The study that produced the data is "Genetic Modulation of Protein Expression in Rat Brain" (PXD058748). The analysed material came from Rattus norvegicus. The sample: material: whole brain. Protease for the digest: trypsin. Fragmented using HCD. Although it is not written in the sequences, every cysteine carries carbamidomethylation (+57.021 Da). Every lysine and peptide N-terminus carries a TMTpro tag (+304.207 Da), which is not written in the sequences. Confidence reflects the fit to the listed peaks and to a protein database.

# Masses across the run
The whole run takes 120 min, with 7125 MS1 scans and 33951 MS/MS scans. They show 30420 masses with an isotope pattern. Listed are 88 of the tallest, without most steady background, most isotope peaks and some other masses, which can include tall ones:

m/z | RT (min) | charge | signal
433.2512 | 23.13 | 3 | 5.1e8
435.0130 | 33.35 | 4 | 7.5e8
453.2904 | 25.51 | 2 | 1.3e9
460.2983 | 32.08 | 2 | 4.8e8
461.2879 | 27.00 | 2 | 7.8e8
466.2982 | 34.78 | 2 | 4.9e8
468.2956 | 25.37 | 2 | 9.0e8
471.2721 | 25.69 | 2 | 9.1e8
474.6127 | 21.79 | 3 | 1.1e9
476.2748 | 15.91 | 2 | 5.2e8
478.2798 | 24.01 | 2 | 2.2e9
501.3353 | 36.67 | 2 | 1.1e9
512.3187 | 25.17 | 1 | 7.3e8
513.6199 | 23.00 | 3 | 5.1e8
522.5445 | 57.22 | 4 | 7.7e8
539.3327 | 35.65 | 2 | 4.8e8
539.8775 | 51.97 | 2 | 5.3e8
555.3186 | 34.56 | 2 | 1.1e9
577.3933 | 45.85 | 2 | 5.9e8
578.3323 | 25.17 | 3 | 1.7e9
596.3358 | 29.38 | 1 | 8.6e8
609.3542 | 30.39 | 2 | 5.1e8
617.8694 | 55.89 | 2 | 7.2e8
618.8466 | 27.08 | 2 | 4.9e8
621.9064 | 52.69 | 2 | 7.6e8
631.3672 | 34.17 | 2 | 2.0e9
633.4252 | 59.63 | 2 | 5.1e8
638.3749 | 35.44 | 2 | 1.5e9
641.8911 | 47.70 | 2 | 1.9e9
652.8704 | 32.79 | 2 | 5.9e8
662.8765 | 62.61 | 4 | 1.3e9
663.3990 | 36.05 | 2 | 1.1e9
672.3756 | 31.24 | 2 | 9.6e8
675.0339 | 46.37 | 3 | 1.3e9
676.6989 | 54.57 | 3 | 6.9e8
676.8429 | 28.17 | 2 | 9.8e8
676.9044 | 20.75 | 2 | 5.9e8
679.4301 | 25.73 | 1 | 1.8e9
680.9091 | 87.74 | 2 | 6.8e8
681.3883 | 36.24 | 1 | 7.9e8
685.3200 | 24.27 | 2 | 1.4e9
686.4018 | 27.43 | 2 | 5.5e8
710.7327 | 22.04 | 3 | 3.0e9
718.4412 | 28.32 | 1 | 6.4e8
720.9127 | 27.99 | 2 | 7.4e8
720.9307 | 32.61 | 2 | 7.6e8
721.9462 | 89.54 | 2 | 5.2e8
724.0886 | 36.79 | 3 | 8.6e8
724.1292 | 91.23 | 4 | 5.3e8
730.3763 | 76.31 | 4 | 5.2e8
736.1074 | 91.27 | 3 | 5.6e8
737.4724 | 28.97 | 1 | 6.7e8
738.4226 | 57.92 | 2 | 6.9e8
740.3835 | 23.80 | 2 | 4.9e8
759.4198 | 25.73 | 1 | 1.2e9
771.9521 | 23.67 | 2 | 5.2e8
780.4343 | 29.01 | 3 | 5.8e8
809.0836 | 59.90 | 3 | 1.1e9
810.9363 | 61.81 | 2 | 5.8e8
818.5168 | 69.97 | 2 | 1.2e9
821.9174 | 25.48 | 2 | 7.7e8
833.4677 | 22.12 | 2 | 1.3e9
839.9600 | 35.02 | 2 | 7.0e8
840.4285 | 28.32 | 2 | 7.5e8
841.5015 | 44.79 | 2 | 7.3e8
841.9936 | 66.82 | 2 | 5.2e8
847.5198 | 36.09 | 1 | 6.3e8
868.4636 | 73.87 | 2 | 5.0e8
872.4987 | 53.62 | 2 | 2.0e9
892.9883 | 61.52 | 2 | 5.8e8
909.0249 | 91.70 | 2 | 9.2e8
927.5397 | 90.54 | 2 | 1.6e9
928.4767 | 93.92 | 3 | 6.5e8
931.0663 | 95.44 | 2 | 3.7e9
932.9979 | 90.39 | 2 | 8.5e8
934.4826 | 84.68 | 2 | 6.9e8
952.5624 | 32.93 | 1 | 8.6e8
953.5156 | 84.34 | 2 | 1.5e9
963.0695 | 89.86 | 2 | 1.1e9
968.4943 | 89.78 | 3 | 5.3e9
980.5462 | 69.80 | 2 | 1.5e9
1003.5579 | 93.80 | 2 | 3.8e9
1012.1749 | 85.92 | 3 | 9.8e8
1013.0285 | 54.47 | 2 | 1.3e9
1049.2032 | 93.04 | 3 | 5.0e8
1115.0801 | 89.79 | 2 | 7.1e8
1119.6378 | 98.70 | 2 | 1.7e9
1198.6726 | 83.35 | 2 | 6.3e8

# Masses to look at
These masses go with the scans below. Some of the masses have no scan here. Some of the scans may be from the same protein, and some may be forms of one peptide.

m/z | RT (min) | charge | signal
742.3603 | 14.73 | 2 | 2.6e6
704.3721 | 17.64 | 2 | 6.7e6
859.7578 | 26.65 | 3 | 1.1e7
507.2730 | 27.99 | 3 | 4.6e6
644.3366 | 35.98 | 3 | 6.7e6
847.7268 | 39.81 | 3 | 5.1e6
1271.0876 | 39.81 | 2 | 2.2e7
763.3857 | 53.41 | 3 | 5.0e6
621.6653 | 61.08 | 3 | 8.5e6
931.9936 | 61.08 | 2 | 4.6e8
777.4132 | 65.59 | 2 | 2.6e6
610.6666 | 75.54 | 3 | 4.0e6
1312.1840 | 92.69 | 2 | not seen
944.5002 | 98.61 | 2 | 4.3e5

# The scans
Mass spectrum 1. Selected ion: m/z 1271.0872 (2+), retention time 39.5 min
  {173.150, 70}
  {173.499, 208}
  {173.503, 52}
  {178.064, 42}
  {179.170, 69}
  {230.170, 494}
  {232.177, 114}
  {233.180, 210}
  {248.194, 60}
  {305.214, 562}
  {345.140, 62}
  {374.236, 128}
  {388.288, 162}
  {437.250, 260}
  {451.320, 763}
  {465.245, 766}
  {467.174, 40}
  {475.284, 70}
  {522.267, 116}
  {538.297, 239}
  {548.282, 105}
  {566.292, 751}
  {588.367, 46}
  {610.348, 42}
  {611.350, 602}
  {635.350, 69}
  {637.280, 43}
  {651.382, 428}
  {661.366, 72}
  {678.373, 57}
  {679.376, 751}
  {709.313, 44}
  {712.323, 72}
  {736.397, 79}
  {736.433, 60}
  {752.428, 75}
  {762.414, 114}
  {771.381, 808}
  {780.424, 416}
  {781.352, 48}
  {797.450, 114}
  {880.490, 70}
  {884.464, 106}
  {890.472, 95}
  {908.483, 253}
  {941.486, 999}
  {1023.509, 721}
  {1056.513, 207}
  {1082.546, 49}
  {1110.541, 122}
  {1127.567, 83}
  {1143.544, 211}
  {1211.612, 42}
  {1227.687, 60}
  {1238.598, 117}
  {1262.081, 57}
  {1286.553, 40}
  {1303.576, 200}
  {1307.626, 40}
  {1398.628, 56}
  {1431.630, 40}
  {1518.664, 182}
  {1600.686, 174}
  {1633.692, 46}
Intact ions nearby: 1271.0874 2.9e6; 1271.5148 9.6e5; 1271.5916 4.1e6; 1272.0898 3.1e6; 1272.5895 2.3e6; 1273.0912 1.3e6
Likeliest peptide: CTLTQDSQCSDGLCCK (99%)
Assigned peaks: 451.32 y1, 611.35 y2, 771.38 y3, 884.46 y4, 941.49 y5, 1056.51 y6, 1143.54 y7, 1303.58 y8, 1431.63 y9, 1518.66 y10, 1633.69 y11, 465.25 b1, 566.29 b2, 679.38 b3, 780.42 b4, 908.48 b5, 1023.51 b6, 1110.54 b7, 1238.60 b8, 1398.63 b9, 1600.69 b11, 1286.55 y8-NH3, 548.28 b2-H2O, 661.37 b3-H2O, 762.41 b4-H2O, 890.47 b5-H2O, 437.25 a1, 538.30 a2, 651.38 a3, 752.43 a4, 880.49 a5, 1082.55 a7, 1262.08 precursor-H2O++, 345.14 internal TQD, 305.21 intact tag

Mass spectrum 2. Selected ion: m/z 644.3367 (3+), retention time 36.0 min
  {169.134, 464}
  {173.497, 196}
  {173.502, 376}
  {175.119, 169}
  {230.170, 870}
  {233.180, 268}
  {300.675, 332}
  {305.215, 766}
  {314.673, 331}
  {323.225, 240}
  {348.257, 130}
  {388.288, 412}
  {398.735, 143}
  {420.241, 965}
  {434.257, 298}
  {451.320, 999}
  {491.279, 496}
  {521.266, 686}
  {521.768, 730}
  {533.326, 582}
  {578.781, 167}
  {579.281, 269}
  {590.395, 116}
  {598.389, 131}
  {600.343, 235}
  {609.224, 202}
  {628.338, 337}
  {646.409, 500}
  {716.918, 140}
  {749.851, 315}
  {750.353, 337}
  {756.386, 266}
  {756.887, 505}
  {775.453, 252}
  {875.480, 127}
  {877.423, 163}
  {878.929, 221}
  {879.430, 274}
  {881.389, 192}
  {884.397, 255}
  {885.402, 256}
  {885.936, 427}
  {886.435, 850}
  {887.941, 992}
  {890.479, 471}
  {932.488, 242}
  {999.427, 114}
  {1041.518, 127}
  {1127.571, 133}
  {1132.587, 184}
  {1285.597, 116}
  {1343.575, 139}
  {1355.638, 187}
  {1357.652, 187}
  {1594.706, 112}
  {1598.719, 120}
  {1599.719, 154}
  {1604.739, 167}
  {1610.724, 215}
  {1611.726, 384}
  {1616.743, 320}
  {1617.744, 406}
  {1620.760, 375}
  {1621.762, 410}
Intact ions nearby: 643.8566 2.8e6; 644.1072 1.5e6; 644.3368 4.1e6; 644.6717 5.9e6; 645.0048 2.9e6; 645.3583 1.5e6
Likeliest peptide: DLLEDCCNRK (99%)
Assigned peaks: 451.32 y1, 1041.52 y5, 521.27 y5++, 578.78 y6++, 1285.60 y7, 756.39 y9++, 420.24 b1, 533.33 b2, 646.41 b3, 775.45 b4, 890.48 b5, 590.40 y2-NH3, 305.22 intact tag, 521.77 y5++ 13C

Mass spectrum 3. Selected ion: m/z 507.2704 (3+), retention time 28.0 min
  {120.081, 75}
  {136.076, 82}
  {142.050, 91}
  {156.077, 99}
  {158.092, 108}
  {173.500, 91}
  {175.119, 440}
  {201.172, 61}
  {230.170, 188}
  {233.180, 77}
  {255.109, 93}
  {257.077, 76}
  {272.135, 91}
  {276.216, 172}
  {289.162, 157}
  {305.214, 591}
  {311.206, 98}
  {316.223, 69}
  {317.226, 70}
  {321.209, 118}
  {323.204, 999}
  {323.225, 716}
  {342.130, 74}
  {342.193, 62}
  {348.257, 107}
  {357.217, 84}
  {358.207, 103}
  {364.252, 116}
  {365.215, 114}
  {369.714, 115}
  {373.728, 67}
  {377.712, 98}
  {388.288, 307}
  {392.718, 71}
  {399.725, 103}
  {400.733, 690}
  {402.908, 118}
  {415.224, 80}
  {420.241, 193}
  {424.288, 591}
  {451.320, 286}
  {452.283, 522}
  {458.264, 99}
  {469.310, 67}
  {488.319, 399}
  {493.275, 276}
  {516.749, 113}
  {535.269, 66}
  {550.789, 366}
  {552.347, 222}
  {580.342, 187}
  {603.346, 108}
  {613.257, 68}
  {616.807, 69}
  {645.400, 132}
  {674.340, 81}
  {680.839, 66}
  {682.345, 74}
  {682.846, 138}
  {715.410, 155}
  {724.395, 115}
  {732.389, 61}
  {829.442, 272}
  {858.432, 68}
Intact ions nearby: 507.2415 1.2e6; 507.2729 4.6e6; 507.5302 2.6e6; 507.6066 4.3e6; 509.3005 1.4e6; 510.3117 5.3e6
Likeliest peptide: DDRPEDLSLR (99%)
Assigned peaks: 175.12 y1, 488.32 y4, 603.35 y5, 732.39 y6, 829.44 y7, 415.22 y7++, 493.28 y8++, 550.79 y9++, 420.24 b1, 535.27 b2, 516.75 b6++, 616.81 b8++, 158.09 y1-NH3, 358.21 y3-NH3, 674.34 b3-NH3, 342.13 internal PED, 305.21 intact tag

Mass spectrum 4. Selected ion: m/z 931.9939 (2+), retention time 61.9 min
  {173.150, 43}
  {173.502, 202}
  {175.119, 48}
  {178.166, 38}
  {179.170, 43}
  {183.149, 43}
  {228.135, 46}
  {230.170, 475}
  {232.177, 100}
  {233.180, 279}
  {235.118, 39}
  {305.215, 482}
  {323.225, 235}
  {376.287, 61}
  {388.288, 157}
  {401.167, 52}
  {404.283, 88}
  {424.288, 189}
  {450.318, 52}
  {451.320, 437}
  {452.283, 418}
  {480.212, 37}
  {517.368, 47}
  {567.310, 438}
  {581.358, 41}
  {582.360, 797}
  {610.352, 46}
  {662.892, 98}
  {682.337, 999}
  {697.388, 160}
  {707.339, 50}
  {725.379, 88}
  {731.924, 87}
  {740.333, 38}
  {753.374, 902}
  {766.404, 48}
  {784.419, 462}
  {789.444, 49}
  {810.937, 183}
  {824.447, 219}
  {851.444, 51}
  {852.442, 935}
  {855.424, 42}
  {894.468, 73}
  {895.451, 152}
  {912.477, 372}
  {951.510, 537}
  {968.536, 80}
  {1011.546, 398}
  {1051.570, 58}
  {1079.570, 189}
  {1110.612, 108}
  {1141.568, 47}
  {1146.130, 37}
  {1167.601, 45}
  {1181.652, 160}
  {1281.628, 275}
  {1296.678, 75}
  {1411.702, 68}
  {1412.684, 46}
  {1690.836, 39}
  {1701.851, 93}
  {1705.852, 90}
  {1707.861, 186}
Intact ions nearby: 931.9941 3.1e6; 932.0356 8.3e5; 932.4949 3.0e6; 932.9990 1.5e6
Likeliest peptide: FDDAVVQSDMK (99%)
Assigned peaks: 451.32 y1, 582.36 y2, 697.39 y3, 784.42 y4, 912.48 y5, 1011.55 y6, 1110.61 y7, 1181.65 y8, 1296.68 y9, 1411.70 y10, 452.28 b1, 567.31 b2, 682.34 b3, 753.37 b4, 852.44 b5, 951.51 b6, 1079.57 b7, 1281.63 b9, 766.40 y4-H2O, 894.47 y5-H2O, 895.45 y5-NH3, 424.29 a1, 725.38 a4, 824.45 a5, 1051.57 a7, 228.14 internal VQ, 401.17 internal DDAV, 305.22 intact tag

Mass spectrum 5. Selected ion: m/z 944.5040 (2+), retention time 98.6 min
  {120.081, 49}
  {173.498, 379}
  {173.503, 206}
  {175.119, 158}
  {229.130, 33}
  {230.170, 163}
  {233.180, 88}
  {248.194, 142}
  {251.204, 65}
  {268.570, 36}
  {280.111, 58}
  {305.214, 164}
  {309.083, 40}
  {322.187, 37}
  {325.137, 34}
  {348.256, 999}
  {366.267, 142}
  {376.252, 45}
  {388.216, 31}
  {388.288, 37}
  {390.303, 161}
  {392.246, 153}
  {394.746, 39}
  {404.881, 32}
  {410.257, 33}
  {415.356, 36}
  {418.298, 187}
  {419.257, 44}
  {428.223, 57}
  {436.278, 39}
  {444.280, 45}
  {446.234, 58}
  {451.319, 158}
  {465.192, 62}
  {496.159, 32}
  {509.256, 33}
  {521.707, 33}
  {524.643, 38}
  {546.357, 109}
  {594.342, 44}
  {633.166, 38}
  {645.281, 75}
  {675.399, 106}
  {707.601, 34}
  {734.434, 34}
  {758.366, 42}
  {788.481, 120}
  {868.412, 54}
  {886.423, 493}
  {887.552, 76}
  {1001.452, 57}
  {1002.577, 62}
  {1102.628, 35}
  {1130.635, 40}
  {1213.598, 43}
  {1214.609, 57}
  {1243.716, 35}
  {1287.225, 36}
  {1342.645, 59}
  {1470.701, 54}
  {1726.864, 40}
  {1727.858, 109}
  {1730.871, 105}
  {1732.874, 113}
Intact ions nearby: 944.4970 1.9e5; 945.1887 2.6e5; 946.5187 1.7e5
Likeliest peptide: LQELVDQLYCFR (99%)
Assigned peaks: 175.12 y1, 322.19 y2, 645.28 y4, 758.37 y5, 886.42 y6, 1001.45 y7, 1213.60 y9, 1342.65 y10, 1470.70 y11, 418.30 b1, 546.36 b2, 675.40 b3, 788.48 b4, 887.55 b5, 1002.58 b6, 1130.64 b7, 1243.72 b8, 465.19 y3-NH3, 390.30 a1, 120.08 imm(F), 305.21 intact tag, 1214.61 y9 13C

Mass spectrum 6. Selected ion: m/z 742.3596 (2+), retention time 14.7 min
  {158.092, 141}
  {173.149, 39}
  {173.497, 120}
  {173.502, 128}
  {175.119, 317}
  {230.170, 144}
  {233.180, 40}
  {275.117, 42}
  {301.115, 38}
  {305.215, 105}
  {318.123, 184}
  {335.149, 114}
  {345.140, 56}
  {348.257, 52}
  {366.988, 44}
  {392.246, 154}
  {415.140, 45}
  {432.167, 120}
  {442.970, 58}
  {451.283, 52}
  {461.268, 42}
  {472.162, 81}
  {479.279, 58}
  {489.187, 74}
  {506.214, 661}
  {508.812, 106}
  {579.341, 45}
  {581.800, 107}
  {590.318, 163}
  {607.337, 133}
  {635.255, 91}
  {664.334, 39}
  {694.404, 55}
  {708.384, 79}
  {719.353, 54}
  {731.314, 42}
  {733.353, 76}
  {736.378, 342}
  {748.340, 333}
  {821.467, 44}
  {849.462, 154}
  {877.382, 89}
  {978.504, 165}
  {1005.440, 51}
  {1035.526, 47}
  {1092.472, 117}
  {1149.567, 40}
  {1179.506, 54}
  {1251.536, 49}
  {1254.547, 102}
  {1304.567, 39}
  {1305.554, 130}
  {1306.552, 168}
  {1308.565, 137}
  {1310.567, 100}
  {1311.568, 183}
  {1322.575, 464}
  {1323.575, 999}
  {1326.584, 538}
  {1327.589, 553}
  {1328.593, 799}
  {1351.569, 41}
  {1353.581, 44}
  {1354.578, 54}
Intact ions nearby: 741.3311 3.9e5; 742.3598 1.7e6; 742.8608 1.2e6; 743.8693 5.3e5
Likeliest peptide: SSQELEGNCR (99%)
Assigned peaks: 175.12 y1, 335.15 y2, 506.21 y4, 635.26 y5, 748.34 y6, 877.38 y7, 1005.44 y8, 1092.47 y9, 392.25 b1, 479.28 b2, 607.34 b3, 736.38 b4, 849.46 b5, 978.50 b6, 1035.53 b7, 1149.57 b8, 158.09 y1-NH3, 318.12 y2-NH3, 432.17 y3-NH3, 489.19 y4-NH3, 731.31 y6-NH3, 461.27 b2-H2O, 719.35 b4-NH3, 451.28 a2, 579.34 a3, 708.38 a4, 821.47 a5, 733.35 precursor-H2O++, 301.12 internal EGN, 345.14 internal SQE, 305.22 intact tag

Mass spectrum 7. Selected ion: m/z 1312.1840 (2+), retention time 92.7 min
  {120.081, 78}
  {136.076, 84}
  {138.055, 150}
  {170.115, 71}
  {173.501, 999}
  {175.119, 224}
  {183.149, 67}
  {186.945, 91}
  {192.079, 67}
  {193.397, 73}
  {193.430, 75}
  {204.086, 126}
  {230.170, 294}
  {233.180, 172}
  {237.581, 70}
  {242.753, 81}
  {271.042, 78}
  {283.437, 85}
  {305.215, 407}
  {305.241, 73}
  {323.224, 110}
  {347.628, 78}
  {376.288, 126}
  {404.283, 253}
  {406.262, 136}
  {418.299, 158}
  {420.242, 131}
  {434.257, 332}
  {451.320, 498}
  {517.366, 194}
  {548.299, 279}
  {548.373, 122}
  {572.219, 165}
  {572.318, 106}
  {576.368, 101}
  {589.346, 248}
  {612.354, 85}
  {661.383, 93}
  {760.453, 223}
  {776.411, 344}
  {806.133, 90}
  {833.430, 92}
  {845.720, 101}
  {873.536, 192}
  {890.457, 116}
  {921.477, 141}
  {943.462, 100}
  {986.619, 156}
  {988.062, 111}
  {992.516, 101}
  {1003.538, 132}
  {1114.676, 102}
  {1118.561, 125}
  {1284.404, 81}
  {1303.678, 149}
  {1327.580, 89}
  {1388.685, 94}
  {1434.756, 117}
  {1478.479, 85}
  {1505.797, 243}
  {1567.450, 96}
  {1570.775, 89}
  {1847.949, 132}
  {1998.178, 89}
Likeliest peptide: ENLDGGLDASEILASSSAPGFIR (99%)
Assigned peaks: 175.12 y1, 589.35 y5, 921.48 y9, 992.52 y10, 1434.76 y14, 1505.80 y15, 1847.95 y19, 434.26 b1, 548.30 b2, 661.38 b3, 776.41 b4, 833.43 b5, 890.46 b6, 1003.54 b7, 1118.56 b8, 572.32 y5-NH3, 406.26 a1, 1303.68 precursor-NH3++, 120.08 imm(F), 305.22 intact tag

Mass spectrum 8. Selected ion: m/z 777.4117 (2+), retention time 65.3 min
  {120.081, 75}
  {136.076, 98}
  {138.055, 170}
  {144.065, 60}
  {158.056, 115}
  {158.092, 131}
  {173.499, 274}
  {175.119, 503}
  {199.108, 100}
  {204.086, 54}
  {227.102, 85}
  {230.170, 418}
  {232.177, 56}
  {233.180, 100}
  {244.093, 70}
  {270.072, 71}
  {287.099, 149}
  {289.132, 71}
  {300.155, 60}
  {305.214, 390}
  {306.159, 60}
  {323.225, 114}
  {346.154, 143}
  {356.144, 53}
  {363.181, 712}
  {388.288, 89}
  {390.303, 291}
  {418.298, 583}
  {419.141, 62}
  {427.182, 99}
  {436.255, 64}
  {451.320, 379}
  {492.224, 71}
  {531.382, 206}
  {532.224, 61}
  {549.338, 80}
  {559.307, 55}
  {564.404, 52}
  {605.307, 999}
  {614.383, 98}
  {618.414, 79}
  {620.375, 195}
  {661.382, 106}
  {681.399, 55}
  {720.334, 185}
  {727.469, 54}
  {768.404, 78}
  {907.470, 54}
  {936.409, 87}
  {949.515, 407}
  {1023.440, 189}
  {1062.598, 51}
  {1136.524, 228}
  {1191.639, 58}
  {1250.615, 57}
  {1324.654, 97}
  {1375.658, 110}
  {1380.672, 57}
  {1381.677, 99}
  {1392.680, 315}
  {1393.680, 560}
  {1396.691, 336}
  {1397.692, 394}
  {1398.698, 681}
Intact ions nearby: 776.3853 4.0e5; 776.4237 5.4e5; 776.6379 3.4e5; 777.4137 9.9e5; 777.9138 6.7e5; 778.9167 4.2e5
Likeliest peptide: LLSSEDIEGMR (99%)
Assigned peaks: 175.12 y1, 306.16 y2, 363.18 y3, 492.22 y4, 605.31 y5, 720.33 y6, 936.41 y8, 1023.44 y9, 1136.52 y10, 418.30 b1, 531.38 b2, 618.41 b3, 949.52 b6, 1062.60 b7, 1191.64 b8, 158.09 y1-NH3, 289.13 y2-NH3, 346.15 y3-NH3, 390.30 a1, 768.40 precursor-H2O++, 300.16 internal IEG, 419.14 internal SSED, 305.21 intact tag

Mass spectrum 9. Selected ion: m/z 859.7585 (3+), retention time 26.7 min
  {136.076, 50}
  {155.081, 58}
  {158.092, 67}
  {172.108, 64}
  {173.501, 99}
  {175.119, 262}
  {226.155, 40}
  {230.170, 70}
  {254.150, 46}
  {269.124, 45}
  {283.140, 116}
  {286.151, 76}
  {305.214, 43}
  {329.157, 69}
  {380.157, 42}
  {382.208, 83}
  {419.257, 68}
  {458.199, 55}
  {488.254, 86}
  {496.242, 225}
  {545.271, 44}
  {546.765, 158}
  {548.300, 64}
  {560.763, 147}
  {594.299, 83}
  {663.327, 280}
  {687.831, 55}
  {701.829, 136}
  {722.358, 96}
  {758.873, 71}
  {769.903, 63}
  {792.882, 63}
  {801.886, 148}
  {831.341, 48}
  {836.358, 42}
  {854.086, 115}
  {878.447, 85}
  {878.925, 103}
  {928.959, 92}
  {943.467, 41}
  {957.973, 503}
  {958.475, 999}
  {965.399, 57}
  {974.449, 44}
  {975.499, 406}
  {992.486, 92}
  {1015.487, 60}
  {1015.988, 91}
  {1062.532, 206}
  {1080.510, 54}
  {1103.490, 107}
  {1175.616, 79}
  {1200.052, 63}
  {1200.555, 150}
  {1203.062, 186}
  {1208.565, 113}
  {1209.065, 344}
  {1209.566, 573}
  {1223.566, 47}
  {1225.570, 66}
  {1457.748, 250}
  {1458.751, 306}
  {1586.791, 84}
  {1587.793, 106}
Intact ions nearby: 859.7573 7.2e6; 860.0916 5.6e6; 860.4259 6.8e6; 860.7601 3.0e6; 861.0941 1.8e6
Likeliest peptide: NEDGRDEPGQLSPGVQYQQR (99%)
Assigned peaks: 175.12 y1, 594.30 y4, 722.36 y5, 878.45 y7, 975.50 y8, 488.25 y8++, 1062.53 y9, 1175.62 y10, 1457.75 y13, 1586.79 y14, 957.97 y17++, 1015.49 y18++, 419.26 b1, 548.30 b2, 663.33 b3, 496.24 b6++, 560.76 b7++, 701.83 b10++, 801.89 b12++, 878.93 b14++, 992.49 b16++, 158.09 y1-NH3, 286.15 y2-NH3, 958.48 y8-NH3, 974.45 b6-NH3, 1103.49 b7-NH3, 1200.56 b8-NH3, 792.88 b12-H2O++, 854.09 precursor-NH3+++, 155.08 internal PG, 254.15 internal PGV, 283.14 internal PGQ, 329.16 internal DGR, 382.21 internal PGVQ, 458.20 internal EDGR, 545.27 internal PGVQY, 136.08 imm(Y), 305.21 intact tag, 1015.99 y18++ 13C, 1458.75 y13 13C, 1587.79 y14 13C

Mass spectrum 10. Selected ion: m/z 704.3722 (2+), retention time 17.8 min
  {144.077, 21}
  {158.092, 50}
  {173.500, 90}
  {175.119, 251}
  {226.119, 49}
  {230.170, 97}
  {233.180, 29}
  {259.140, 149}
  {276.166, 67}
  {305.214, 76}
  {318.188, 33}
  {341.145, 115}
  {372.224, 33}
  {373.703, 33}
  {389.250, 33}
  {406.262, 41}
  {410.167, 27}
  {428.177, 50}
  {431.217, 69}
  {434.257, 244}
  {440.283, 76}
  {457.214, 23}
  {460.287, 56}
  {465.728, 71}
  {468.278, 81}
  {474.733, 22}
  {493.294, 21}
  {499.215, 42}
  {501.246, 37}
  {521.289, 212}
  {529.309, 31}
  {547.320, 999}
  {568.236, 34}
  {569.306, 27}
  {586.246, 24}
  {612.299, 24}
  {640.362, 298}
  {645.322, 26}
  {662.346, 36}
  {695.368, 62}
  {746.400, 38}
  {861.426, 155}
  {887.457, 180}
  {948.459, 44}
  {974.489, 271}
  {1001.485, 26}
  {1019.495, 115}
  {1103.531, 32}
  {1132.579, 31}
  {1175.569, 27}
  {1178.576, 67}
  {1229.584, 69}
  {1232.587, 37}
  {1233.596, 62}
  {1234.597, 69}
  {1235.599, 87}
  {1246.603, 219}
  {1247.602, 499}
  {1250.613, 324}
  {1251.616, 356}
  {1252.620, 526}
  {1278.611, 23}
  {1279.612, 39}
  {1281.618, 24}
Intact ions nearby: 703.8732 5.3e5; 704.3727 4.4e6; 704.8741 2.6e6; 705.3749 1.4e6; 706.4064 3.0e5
Likeliest peptide: ESPQDSAITR (99%)
Assigned peaks: 175.12 y1, 276.17 y2, 389.25 y3, 460.29 y4, 547.32 y5, 662.35 y6, 887.46 y8, 974.49 y9, 434.26 b1, 521.29 b2, 746.40 b4, 861.43 b5, 948.46 b6, 1019.50 b7, 1132.58 b8, 158.09 y1-NH3, 259.14 y2-NH3, 372.22 y3-NH3, 529.31 y5-H2O, 645.32 y6-NH3, 1001.49 b7-H2O, 406.26 a1, 493.29 a2, 695.37 precursor-H2O++, 226.12 internal PQ, 341.15 internal PQD, 428.18 internal SPQD, 499.22 internal PQDSA, 612.30 internal PQDSAI, 305.21 intact tag

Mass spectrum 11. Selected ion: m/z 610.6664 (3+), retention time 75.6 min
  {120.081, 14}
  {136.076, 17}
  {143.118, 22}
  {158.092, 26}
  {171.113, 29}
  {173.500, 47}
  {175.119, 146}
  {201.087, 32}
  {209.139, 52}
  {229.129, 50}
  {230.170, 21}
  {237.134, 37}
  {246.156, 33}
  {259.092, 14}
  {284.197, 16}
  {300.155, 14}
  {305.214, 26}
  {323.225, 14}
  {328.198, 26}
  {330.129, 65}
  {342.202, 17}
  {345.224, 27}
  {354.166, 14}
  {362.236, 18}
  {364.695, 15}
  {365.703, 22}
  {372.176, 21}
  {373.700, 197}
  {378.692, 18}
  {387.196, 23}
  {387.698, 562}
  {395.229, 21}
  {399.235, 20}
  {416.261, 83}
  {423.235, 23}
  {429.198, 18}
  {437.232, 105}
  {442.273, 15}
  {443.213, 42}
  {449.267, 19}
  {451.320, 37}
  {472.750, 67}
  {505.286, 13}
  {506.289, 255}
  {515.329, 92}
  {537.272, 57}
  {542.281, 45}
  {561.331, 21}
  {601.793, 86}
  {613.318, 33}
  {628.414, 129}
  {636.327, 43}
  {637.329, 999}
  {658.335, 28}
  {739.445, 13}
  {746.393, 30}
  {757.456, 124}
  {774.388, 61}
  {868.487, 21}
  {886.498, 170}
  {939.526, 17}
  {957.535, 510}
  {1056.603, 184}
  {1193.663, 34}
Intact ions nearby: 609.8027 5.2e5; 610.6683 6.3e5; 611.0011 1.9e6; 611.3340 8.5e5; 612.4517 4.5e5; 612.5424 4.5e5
Likeliest peptide: GSGMHVAEELVAVAR (99%)
Assigned peaks: 175.12 y1, 246.16 y2, 345.22 y3, 416.26 y4, 515.33 y5, 628.41 y6, 757.46 y7, 886.50 y8, 957.54 y9, 1056.60 y10, 1193.66 y11, 362.24 b1, 449.27 b2, 506.29 b3, 637.33 b4, 774.39 b5, 387.70 b5++, 437.23 b6++, 472.75 b7++, 537.27 b8++, 601.79 b9++, 658.34 b10++, 158.09 y1-NH3, 229.13 y2-NH3, 328.20 y3-NH3, 399.24 y4-NH3, 739.45 y7-H2O, 868.49 y8-H2O, 939.53 y9-H2O, 378.69 b5-H2O++, 746.39 a5, 143.12 internal VA-CO, 171.11 internal VA, 201.09 internal AE, 209.14 internal HV-CO, 237.13 internal HV, 259.09 internal EE, 284.20 internal LVA, 300.16 internal VAE, 330.13 internal AEE, 342.20 internal ELV, 354.17 internal EEL-H2O, 372.18 internal EEL, 429.20 internal VAEE, 443.21 internal AEEL, 305.21 intact tag

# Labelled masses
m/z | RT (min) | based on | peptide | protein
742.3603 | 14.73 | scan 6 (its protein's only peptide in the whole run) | SSQELEGNCR | Itgb2 (rests on one peptide)
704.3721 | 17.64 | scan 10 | ESPQDSAITR | Rabgap1
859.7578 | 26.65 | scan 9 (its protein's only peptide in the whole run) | NEDGRDEPGQLSPGVQYQQR | Cdk18 (rests on one peptide)
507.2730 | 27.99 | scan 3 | DDRPEDLSLR | Afm
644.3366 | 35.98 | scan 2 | DLLEDCCNRK | Afm
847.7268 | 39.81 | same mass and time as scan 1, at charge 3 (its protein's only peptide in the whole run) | CTLTQDSQCSDGLCCK | Adam22 (rests on one peptide)
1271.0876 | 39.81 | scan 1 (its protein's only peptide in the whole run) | CTLTQDSQCSDGLCCK | Adam22 (rests on one peptide)
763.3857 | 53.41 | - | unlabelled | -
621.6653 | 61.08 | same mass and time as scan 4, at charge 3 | FDDAVVQSDMK | Hspa8
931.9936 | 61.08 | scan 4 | FDDAVVQSDMK | Hspa8
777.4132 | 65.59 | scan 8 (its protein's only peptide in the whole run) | LLSSEDIEGMR | Metap1 (rests on one peptide)
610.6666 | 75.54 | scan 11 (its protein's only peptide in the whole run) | GSGMHVAEELVAVAR | Ppm1f (rests on one peptide)
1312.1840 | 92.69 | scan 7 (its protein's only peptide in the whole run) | ENLDGGLDASEILASSSAPGFIR | Abl2 (rests on one peptide)
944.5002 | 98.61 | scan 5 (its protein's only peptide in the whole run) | LQELVDQLYCFR | Ttc5 (rests on one peptide)

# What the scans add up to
- Scans 2 and 3: 2 peptides of Afamin (Afm, P36953). These scans cover residues 320-329 and 379-388 of its 608 residues.